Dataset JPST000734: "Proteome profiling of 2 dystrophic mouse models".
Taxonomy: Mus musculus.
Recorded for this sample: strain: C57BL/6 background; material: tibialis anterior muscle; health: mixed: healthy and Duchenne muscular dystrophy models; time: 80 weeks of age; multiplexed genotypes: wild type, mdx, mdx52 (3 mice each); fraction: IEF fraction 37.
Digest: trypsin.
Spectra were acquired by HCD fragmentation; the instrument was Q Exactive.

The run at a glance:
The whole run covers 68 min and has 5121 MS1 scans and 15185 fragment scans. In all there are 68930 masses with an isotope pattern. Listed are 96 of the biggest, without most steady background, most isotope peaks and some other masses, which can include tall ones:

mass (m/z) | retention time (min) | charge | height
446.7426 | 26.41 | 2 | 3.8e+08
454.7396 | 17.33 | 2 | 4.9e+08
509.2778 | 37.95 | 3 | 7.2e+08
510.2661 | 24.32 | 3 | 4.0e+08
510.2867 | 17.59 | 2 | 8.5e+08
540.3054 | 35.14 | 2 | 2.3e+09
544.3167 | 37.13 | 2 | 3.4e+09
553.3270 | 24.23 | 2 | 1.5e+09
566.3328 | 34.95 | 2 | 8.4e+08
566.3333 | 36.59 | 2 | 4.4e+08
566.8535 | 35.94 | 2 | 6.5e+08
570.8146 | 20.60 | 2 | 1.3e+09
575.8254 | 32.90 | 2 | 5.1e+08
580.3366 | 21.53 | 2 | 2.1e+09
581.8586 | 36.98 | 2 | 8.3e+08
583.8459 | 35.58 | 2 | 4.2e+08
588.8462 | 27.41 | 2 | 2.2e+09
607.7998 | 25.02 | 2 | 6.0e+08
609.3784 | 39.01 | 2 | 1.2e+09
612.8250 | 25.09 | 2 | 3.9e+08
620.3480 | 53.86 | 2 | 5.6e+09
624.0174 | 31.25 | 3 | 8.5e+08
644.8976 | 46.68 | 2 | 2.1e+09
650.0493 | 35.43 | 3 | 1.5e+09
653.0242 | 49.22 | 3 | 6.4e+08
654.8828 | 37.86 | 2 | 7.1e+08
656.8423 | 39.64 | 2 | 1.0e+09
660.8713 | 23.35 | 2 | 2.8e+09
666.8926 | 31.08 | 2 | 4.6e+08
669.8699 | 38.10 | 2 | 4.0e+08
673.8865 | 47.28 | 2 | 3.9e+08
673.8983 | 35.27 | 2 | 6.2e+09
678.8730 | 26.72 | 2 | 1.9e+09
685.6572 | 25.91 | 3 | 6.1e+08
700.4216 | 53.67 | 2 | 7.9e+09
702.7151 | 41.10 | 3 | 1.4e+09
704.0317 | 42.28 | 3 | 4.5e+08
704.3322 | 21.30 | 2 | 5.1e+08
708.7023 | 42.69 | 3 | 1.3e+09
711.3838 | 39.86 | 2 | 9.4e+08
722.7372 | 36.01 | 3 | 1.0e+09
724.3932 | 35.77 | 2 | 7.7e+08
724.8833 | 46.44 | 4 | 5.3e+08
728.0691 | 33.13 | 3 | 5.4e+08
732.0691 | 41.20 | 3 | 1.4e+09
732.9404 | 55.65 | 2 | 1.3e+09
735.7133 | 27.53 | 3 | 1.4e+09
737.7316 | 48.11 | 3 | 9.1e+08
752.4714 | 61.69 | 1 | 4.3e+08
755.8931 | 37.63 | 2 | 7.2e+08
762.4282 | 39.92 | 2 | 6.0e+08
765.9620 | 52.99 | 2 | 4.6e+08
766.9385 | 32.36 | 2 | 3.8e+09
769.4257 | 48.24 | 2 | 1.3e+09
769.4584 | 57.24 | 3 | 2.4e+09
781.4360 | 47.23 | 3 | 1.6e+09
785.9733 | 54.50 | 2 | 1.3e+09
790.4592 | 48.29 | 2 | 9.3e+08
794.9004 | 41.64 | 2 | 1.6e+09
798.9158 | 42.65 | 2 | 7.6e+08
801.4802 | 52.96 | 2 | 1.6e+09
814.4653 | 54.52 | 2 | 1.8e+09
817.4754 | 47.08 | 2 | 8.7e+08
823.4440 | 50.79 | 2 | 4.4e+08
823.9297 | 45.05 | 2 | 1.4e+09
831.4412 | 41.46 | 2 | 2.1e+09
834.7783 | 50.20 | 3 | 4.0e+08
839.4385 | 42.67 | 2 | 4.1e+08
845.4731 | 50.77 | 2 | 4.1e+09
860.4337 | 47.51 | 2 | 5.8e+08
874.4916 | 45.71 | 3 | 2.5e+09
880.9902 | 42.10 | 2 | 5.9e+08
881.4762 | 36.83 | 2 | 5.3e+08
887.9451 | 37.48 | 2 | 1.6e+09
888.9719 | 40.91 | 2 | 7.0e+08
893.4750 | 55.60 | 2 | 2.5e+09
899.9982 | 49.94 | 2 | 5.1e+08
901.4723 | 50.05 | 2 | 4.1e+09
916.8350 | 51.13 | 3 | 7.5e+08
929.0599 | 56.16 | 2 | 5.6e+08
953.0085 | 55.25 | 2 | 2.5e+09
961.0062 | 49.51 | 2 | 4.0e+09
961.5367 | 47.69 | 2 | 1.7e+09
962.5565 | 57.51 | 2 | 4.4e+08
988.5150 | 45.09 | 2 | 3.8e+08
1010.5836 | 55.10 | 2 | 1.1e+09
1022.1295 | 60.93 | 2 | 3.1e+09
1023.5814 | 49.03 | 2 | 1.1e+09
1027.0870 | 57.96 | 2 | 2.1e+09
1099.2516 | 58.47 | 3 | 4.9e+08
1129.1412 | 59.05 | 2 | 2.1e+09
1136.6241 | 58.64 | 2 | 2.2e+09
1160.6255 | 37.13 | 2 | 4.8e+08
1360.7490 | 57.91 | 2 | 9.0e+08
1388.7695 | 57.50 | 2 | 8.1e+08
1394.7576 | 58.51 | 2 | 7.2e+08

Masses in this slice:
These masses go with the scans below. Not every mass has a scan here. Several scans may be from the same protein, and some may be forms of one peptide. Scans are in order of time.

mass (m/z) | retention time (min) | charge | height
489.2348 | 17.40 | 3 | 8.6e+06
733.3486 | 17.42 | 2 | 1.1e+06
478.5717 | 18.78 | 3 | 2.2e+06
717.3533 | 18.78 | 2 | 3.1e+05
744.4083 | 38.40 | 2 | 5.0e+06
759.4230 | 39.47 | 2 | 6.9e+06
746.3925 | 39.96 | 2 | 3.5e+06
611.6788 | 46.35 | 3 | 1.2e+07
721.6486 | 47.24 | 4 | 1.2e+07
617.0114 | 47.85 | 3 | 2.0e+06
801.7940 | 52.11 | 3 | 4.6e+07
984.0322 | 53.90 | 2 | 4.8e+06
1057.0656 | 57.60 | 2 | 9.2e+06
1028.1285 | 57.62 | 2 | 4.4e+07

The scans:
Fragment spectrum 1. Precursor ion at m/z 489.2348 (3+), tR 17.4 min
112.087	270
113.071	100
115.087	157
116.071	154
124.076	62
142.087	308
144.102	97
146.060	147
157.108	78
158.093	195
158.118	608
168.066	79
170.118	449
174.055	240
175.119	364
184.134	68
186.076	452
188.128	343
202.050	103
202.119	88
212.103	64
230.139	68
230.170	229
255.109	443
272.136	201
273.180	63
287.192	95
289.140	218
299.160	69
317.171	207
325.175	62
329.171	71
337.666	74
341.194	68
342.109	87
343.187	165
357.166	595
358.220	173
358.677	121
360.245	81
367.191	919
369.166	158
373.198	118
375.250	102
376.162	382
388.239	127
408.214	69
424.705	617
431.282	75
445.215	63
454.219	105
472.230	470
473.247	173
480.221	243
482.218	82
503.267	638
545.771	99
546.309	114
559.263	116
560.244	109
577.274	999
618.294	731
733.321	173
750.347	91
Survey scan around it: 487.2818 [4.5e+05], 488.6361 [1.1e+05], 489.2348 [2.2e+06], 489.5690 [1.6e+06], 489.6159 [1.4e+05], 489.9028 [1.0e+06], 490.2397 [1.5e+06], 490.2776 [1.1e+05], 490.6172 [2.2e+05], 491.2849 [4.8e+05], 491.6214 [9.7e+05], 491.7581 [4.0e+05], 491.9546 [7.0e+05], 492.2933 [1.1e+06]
Peak identities: imm R-NH3 (112.087); y(1)-H2O (157.108); y(1)-NH3 (158.093); y(1) (175.119); cleaved tag (230.170); internal DR (272.136); b(1) (287.192); y(4)++ (289.140); internal RPS (341.194); y(5)-NH3++ (358.677); a(2) (360.245); y(5)++ (367.191); y(2)-NH3 (376.162); b(2) (388.239); y(6)++ (424.705); b(6)++ (445.215); y(3) (480.221); y(7)++ (482.218); b(3) (503.267); y(4)-H2O (559.263); y(4)-NH3 (560.244); y(4) (577.274); b(4) (618.294); b(5) (733.321)
Peptide matches:
- [TMT6plex]-GTDDDRPSW[Dioxidation]R (90%)

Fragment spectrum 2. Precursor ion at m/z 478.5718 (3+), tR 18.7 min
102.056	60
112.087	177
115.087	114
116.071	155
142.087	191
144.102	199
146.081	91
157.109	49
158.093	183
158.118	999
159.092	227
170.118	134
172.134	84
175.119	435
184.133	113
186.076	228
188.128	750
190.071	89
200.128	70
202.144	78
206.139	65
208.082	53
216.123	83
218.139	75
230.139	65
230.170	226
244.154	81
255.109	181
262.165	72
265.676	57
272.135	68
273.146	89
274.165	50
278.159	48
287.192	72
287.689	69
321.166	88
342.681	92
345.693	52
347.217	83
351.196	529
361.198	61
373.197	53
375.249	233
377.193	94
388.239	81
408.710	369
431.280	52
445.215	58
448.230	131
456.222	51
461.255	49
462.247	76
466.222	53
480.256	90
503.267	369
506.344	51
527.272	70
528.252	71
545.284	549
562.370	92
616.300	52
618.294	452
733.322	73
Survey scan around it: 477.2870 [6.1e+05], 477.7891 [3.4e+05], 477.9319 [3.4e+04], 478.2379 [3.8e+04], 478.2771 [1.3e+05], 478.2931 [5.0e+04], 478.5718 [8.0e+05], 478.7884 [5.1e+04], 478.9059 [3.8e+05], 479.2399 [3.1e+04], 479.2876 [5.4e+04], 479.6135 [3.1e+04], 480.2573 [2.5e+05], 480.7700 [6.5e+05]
Relative to scan 1, the neutral mass is about 31.99 Da lighter. Shared peaks include that scan's b(1), b(2), b(3), b(4), b(5), b(6)++ and y(1). Shifted by that mass, divided by the ion's charge: scan 1's y(3) to 448.230, y(4) to 545.284, y(4)++ to 273.146, y(5)++ to 351.196, y(6)++ to 408.710.
Peak identities: imm R-NH3 (112.087); y(1)-H2O (157.109); y(1)-NH3 (158.093); imm W (159.092); y(1) (175.119); cleaved tag (230.170); internal DR (272.135); y(4)++ (273.146); b(1) (287.192); y(5)-NH3++ (342.681); y(5)++ (351.196); y(2) (361.198); b(2) (388.239); y(6)++ (408.710); b(6)++ (445.215); y(3) (448.230); internal DRPS (456.222); y(7)++ (466.222); b(3) (503.267); y(4)-H2O (527.272); y(4)-NH3 (528.252); y(4) (545.284); b(4) (618.294); b(5) (733.322)
Peptide matches:
- [TMT6plex]-GTDDDRPSWR (99%)

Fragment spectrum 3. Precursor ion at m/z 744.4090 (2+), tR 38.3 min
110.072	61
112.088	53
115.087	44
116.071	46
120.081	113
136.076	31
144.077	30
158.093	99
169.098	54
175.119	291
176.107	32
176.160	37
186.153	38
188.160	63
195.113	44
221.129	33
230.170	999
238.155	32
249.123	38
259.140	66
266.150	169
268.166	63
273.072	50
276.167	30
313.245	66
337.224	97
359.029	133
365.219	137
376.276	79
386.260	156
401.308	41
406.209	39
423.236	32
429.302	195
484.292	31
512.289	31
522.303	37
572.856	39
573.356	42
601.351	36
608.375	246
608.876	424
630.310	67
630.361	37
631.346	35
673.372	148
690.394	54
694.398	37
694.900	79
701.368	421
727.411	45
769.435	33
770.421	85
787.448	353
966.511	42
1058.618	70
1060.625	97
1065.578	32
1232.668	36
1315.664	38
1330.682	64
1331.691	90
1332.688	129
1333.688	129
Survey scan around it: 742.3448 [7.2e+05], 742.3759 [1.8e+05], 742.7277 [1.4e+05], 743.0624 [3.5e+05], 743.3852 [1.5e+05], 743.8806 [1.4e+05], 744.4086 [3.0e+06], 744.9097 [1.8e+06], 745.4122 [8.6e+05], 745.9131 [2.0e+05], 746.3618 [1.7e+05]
Peak identities: imm R-NH3 (112.088); imm F (120.081); y(1)-NH3 (158.093); y(1) (175.119); cleaved tag (230.170); y(2)-NH3 (259.140); internal PPA (266.150); internal PAV (268.166); y(2) (276.167); internal PPAV (365.219); y(3)-NH3 (406.209); y(3) (423.236); internal PPAVF (512.289); y(4) (522.303); y(6)-NH3 (673.372); y(6) (690.394); b(4) (701.368); y(7)-H2O (769.435); y(7)-NH3 (770.421); y(7) (787.448); b(7) (966.511); b(8) (1065.578)
Peptide matches:
- [TMT6plex]-GDAK[Succinyl]PPAVFTR (90%)

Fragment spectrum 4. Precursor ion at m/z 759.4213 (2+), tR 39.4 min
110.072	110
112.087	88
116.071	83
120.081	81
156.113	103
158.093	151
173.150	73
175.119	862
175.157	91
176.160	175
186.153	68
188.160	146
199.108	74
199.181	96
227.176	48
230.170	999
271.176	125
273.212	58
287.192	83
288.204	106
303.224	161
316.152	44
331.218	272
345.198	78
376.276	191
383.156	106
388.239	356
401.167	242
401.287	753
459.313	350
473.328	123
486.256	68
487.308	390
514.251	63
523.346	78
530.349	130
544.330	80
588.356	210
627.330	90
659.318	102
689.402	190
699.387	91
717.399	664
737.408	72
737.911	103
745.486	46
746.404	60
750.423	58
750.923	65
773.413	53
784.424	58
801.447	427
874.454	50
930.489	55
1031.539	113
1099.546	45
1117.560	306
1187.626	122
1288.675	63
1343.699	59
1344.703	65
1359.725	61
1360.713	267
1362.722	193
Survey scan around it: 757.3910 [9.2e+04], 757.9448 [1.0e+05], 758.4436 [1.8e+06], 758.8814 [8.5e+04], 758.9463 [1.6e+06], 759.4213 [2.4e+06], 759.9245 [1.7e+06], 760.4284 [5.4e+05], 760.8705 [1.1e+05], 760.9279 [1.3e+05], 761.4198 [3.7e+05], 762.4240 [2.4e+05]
Peak identities: imm R-NH3 (112.087); y(1)-NH3 (158.093); y(1) (175.119); internal PT (199.108); internal IL-CO (199.181); internal IL (227.176); cleaved tag (230.170); y(2)-NH3 (271.176); y(2) (288.204); a(1) (303.224); internal SDI (316.152); b(1) (331.218); b(2) (388.239); internal PTSD (401.167); y(3) (401.287); a(3) (459.313); b(3) (487.308); internal PTSDI (514.251); b(4) (588.356); a(5) (689.402); b(5)-H2O (699.387); b(5) (717.399); prec-H2O++ (750.423); prec-H2O++ 13C (750.923); y(7)-NH3 (784.424); y(7) (801.447); y(8) (930.489); y(9) (1031.539); b(9)-H2O (1099.546); b(9) (1117.560); y(11) (1187.626)
Peptide matches:
- [TMT6plex]-TGVTEPTSDILR (99%)

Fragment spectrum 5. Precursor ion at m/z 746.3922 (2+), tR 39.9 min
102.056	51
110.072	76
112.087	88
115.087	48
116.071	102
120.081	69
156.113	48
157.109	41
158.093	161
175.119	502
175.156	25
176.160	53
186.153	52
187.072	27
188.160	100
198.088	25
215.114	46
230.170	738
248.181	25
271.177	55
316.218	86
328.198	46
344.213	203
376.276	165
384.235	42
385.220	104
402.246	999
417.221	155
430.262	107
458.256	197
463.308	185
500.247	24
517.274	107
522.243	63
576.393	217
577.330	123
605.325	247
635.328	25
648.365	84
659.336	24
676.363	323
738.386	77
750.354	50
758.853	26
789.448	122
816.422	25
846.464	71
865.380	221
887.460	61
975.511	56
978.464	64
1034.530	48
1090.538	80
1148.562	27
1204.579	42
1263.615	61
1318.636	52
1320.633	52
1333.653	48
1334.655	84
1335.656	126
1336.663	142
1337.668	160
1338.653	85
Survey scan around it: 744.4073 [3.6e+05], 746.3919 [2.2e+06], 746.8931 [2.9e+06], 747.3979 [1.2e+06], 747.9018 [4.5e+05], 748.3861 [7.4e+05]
Peak identities: imm E (102.056); imm R-NH3 (112.087); imm F (120.081); y(1)-H2O (157.109); y(1)-NH3 (158.093); y(1) (175.119); internal GE (187.072); cleaved tag (230.170); y(2)-NH3 (271.177); a(1) (316.218); y(3)-NH3 (328.198); b(1) (344.213); y(4)-H2O (384.235); y(4)-NH3 (385.220); y(4) (402.246); a(2) (430.262); b(2) (458.256); y(5)-NH3 (500.247); y(5) (517.274); a(3) (577.330); b(3) (605.325); a(4) (648.365); b(4)-NH3 (659.336); b(4) (676.363); b(5) (789.448); y(8) (816.422); b(6) (846.464); y(9) (887.460); b(7) (975.511); y(10) (1034.530); b(8) (1090.538); y(11) (1148.562); b(10) (1204.579)
Peptide matches:
- [TMT6plex]-NNFALGEDGGLR (99%)

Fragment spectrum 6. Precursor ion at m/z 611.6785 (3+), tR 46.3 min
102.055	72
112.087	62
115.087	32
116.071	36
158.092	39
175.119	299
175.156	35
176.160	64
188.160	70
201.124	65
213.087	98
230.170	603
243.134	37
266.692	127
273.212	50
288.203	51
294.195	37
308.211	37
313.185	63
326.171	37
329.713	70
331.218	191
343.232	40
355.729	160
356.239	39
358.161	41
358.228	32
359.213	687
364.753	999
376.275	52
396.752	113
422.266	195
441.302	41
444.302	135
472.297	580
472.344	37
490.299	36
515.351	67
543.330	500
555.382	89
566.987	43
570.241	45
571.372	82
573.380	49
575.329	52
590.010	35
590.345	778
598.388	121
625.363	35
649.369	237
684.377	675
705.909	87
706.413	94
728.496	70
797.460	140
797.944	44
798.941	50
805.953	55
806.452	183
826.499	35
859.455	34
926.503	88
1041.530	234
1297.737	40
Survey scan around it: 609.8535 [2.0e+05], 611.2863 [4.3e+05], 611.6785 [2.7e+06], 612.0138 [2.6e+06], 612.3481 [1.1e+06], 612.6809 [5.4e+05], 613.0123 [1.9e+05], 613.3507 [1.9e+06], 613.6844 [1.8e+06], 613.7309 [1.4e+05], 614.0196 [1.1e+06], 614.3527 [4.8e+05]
Peak identities: imm E (102.055); imm R-NH3 (112.087); y(1)-NH3 (158.092); y(1) (175.119); cleaved tag (230.170); y(2)++ (266.692); internal LPD (326.171); a(1) (331.218); internal DLE (358.161); b(1) (359.213); y(4)-CH4SO++ (364.753); y(4)++ (396.752); a(2) (444.302); b(2) (472.297); y(2)-NH3 (515.351); y(7)-CH4SO++ (543.330); internal PDLED (570.241); y(7)++ (575.329); prec-CH4SO+++ (590.345); b(4) (684.377); y(4)-CH4SO (728.496); b(5) (797.460); b(6) (926.503); b(7) (1041.530); y(9)-CH4SO (1297.737)
Peptide matches:
- [TMT6plex]-ELPDLEDLM[Oxidation]K[TMT6plex]R (99%)

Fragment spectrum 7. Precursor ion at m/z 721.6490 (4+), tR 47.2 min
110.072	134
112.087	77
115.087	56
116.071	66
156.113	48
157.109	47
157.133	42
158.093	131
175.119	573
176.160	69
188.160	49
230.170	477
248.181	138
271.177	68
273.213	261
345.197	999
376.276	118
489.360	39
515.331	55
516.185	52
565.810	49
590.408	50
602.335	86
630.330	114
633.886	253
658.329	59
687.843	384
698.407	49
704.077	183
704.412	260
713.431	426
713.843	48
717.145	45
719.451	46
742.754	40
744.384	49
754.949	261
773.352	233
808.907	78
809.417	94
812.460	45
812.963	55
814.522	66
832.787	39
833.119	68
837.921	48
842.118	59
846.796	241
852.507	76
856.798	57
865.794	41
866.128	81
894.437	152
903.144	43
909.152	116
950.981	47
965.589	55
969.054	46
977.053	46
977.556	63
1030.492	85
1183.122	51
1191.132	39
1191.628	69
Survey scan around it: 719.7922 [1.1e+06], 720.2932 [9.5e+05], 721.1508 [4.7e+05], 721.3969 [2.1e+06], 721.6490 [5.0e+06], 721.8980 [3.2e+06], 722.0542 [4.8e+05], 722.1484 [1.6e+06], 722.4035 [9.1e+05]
Peak identities: imm R-NH3 (112.087); y(1)-H2O (157.109); y(1)-NH3 (158.093); y(1) (175.119); cleaved tag (230.170); y(2)-NH3 (271.177); b(1) (345.197); y(5) (515.331); b(6)++ (565.810); internal EDK[TMT6plex] (602.335); b(7)++ (630.330); y(12)++ (633.886); b(4) (658.329); b(8)++ (687.843); y(13)++ (698.407); y(17)+++ (704.077); y(17)+++ 13C (704.412); y(7) (713.431); prec-NH3++++ (717.145); b(9)++ (744.384); y(14)++ (754.949); b(5) (773.352); b(10)++ (808.907); y(15)++ (812.460); y(15)++ 13C (812.963); b(19)+++ (842.118); y(21)+++ (846.796); y(8)-NH3 (852.507); b(20)+++ (865.794); b(20)+++ 13C (866.128); b(12)++ (894.437); b(13)++ (950.981); y(9)-NH3 (965.589)
Peptide matches:
- [TMT6plex]-DPSEDK[TMT6plex]EDIEGNLLRPTGVALR picked at isotope +1 (99%)

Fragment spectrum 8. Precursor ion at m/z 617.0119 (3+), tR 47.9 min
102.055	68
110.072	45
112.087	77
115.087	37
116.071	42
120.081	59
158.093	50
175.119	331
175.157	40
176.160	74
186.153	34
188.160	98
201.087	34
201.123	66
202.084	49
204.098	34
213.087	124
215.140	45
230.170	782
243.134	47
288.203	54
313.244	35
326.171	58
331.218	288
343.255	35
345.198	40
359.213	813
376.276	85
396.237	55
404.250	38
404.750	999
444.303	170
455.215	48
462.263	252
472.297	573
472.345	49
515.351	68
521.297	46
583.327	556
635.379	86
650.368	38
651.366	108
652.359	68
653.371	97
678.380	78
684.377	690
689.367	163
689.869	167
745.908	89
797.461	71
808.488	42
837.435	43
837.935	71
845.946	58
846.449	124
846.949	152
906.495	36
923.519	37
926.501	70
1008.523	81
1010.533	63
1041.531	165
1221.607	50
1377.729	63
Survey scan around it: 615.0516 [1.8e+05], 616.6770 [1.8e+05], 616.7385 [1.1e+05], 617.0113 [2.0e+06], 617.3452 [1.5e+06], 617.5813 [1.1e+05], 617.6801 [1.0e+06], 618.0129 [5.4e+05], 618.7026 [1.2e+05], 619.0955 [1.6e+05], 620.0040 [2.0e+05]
Against scan 6, this peptide measures about 16.00 Da heavier. Recurring here: that scan's b(1), b(2), b(4), b(5), b(6), b(7) and y(1). Moved by the same mass, divided by the ion's charge: that scan's y(4)++ to 404.750, y(7)++ to 583.327.
Peak identities: imm E (102.055); imm R-NH3 (112.087); y(1)-NH3 (158.093); y(1) (175.119); internal PD (213.087); internal LE-CO (215.140); cleaved tag (230.170); internal LE (243.134); internal LPD (326.171); a(1) (331.218); b(1) (359.213); y(4)-NH3++ (396.237); y(4)++ (404.750); a(2) (444.303); internal PDLE (455.215); y(5)++ (462.263); b(2) (472.297); y(2)-NH3 (515.351); internal M[Dioxidation]K[TMT6plex] (521.297); y(7)++ (583.327); y(3)-NH3 (678.380); b(4) (684.377); y(9)++ (689.367); y(9)++ 13C (689.869); y(10)++ (745.908); b(5) (797.461); y(4) (808.488); y(5)-NH3 (906.495); y(5) (923.519); b(6) (926.501); b(7) (1041.531); y(9) (1377.729)
Peptide matches:
- [TMT6plex]-ELPDLEDLM[Dioxidation]K[TMT6plex]R (90%)

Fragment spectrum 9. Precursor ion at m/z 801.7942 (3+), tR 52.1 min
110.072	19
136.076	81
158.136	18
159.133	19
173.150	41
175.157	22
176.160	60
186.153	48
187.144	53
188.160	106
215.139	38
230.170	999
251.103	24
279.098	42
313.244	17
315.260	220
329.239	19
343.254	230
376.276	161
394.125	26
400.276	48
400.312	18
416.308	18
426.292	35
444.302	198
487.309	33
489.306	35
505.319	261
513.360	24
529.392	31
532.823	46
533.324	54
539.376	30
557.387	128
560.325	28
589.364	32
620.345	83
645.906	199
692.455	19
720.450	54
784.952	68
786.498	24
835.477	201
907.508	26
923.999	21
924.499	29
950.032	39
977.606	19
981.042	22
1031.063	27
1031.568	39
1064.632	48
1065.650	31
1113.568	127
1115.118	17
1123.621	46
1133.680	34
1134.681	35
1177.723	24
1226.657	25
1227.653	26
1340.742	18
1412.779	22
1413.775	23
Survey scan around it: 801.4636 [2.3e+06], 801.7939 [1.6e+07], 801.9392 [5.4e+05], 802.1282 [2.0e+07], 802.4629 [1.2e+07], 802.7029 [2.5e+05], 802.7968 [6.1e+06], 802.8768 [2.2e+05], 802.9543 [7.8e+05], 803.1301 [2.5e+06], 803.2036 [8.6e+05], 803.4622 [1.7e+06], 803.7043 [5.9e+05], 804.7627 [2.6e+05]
Peak identities: imm Y (136.076); internal TL-CO (187.144); internal TL (215.139); cleaved tag (230.170); internal YD-CO (251.103); internal YD (279.098); a(1) (315.260); b(1) (343.254); y(1) (376.276); internal DYD (394.125); a(2) (416.308); b(2)-H2O (426.292); b(2) (444.302); y(2)-H2O (487.309); y(4)++ (489.306); y(2) (505.319); a(3) (529.392); y(5)++ (532.823); y(5)++ 13C (533.324); b(3)-H2O (539.376); b(3) (557.387); internal SK[TMT6plex]D (560.325); y(6)++ (589.364); y(3) (620.345); y(7)++ (645.906); a(4) (692.455); b(4) (720.450); y(9)++ (784.952); b(5) (835.477); y(11)++ (923.999); y(11)++ 13C (924.499); b(12)++ (950.032); y(4) (977.606); y(13)++ (1031.063); y(13)++ 13C (1031.568); y(5) (1064.632); b(7) (1113.568); y(6) (1177.723); b(8) (1226.657); b(8) 13C (1227.653)
Peptide matches:
- [TMT6plex]-ITLYDYDLLSK[TMT6plex]DEK[TMT6plex] (99%)

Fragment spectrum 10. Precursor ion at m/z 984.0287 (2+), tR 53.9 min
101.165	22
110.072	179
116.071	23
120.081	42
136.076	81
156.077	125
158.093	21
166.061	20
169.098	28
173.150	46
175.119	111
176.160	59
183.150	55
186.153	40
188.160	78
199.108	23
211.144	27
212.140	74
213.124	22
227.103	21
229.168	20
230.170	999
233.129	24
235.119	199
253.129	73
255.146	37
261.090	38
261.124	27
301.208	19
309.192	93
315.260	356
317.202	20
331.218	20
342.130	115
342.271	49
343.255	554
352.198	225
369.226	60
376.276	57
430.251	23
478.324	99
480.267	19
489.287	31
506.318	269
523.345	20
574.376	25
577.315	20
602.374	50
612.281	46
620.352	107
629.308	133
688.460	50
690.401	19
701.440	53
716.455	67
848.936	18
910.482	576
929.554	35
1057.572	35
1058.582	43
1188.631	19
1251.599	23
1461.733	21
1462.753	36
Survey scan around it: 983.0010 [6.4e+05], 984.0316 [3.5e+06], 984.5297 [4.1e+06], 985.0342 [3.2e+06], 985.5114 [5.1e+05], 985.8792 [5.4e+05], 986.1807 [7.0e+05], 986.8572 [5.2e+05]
Peak identities: imm Y (136.076); y(1)-NH3 (158.093); internal PA (169.098); y(1) (175.119); internal PL-CO (183.150); internal PE-CO (199.108); internal PL (211.144); internal PE (227.103); cleaved tag (230.170); internal YP-CO (233.129); y(2)-NH3 (255.146); internal PM[Dioxidation] (261.090); internal YP (261.124); a(1) (315.260); internal PED (342.130); b(1) (343.255); y(3)-NH3 (352.198); y(3) (369.226); a(2) (478.324); b(2) (506.318); y(5)-NH3 (612.281); y(5) (629.308); a(4) (688.460); b(4) (716.455); y(8) (910.482); b(7) (1057.572); b(7) 13C (1058.582); y(11) (1251.599); y(13) (1461.733)
Peptide matches:
- [TMT6plex]-IYPLPEDPAIPM[Dioxidation]PPR (85%)
- other (15%)

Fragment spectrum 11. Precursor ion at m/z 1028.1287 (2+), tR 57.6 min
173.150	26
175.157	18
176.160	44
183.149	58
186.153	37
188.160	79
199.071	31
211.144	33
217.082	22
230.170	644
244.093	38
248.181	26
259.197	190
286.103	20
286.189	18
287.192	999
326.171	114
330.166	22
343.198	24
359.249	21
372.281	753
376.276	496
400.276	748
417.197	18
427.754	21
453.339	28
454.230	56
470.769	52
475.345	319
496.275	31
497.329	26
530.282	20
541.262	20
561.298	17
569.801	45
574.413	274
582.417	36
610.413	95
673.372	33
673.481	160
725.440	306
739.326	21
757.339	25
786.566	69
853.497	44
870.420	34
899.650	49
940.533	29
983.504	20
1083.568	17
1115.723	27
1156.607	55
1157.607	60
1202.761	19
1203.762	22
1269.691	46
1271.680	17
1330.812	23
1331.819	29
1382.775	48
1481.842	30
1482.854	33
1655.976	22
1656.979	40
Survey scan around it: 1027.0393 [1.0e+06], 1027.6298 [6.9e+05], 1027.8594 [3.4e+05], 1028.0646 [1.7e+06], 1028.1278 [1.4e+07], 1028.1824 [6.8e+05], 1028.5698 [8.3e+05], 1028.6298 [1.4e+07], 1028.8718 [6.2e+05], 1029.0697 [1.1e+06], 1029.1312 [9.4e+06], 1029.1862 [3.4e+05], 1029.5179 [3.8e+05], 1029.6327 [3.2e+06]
Peak identities: internal IP-CO (183.149); internal SE-H2O (199.071); internal IP (211.144); internal SE (217.082); cleaved tag (230.170); internal DQ (244.093); a(1) (259.197); b(1) (287.192); internal PLD (326.171); internal SEL (330.166); y(1)-NH3 (359.249); a(2) (372.281); y(1) (376.276); b(2) (400.276); internal SSEL (417.197); internal PLDQ (454.230); y(2) (475.345); b(3) (497.329); internal PLDQS (541.262); y(3) (574.413); a(4) (582.417); b(4) (610.413); y(4) (673.481); b(5) (725.440); y(5) (786.566); b(6) (853.497); y(6) (899.650); b(7) (940.533); y(8) (1115.723); b(9) (1156.607); b(9) 13C (1157.607); y(9) (1202.761); y(9) 13C (1203.762); b(10) (1269.691); y(10) (1330.812); y(10) 13C (1331.819); b(11) (1382.775); b(12) (1481.842); b(12) 13C (1482.854); y(13) (1655.976); y(13) 13C (1656.979)
Peptide matches:
- [TMT6plex]-GIPLDQSSELLVVVK[TMT6plex] (99%)

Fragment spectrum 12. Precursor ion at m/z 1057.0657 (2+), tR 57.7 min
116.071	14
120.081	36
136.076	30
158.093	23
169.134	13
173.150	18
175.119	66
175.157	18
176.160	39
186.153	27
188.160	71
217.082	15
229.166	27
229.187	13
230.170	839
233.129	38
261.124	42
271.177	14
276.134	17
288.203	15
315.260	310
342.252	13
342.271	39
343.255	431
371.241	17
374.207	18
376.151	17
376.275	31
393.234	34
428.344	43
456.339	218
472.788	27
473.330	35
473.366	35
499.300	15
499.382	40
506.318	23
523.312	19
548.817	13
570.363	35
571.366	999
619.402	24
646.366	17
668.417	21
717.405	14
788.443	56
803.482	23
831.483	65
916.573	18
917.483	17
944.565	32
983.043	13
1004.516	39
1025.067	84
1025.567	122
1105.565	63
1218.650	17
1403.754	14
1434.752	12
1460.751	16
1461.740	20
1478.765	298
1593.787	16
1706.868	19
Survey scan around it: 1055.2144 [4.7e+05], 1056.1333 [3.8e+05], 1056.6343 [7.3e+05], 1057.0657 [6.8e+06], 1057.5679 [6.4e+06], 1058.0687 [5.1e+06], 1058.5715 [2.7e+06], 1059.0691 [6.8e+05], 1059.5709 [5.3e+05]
Peak identities: imm F (120.081); imm Y (136.076); y(1)-NH3 (158.093); y(1) (175.119); internal SE (217.082); cleaved tag (230.170); internal PY-CO (233.129); internal PY (261.124); y(2)-NH3 (271.177); internal FQ (276.134); y(2) (288.203); a(1) (315.260); b(1) (343.255); y(3)-CH4SO (371.241); internal PYI (374.207); internal DPY (376.151); a(2) (428.344); b(2) (456.339); y(4)-CH4SO (499.300); b(3) (571.366); y(5)-CH4SO (646.366); b(4) (668.417); y(6)-CH4SO (717.405); y(7)-CH4SO (788.443); a(5) (803.482); b(5) (831.483); a(6) (916.573); y(8)-CH4SO (917.483); b(6) (944.565); y(9)-CH4SO (1004.516); prec-CH4SO++ (1025.067); prec-CH4SO++ 13C (1025.567); y(10)-CH4SO (1105.565); y(11)-CH4SO (1218.650); b(11) (1403.754); y(13)-CH4SO (1478.765); y(14)-CH4SO (1593.787); y(15)-CH4SO (1706.868)
Peptide matches:
- [TMT6plex]-ILDPYITSEAAFQM[Oxidation]LR (99%)

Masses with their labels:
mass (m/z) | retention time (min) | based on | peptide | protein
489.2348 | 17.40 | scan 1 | [TMT6plex]-GTDDDRPSW[Dioxidation]R | Eif3a
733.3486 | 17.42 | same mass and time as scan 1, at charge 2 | [TMT6plex]-GTDDDRPSW[Dioxidation]R | Eif3a
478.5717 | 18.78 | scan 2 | [TMT6plex]-GTDDDRPSWR | Eif3a
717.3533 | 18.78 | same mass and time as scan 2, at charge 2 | [TMT6plex]-GTDDDRPSWR | Eif3a
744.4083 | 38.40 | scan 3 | [TMT6plex]-GDAK[Succinyl]PPAVFTR | Mcpt4
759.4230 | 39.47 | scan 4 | [TMT6plex]-TGVTEPTSDILR | Mcpt4
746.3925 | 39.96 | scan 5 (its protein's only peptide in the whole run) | [TMT6plex]-NNFALGEDGGLR | Pyroxd1 (rests on one peptide)
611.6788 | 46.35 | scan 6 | [TMT6plex]-ELPDLEDLM[Oxidation]K[TMT6plex]R | Glod4
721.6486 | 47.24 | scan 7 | [TMT6plex]-DPSEDK[TMT6plex]EDIEGNLLRPTGVALR picked at isotope +1 | Dysf
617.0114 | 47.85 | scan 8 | [TMT6plex]-ELPDLEDLM[Dioxidation]K[TMT6plex]R | Glod4
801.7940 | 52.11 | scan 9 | [TMT6plex]-ITLYDYDLLSK[TMT6plex]DEK[TMT6plex] | Dysf
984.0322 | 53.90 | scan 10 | [TMT6plex]-IYPLPEDPAIPM[Dioxidation]PPR | Dysf
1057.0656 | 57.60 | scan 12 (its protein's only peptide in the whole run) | [TMT6plex]-ILDPYITSEAAFQM[Oxidation]LR | St3gal6 (rests on one peptide)
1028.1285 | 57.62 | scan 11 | [TMT6plex]-GIPLDQSSELLVVVK[TMT6plex] | Dysf

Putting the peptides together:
- Scans 3 and 4: 2 peptides of Mast cell protease 4 (Mcpt4, Q3UN88). These scans cover residues 151-162 and 221-231 of its 246 residues.
- Scans 7, 9, 10 and 11: 4 peptides of Dysferlin (Dysf, Q9ESD7). These scans cover residues 56-70, 358-379, 1561-1575 and 1655-1668 of its 2090 residues.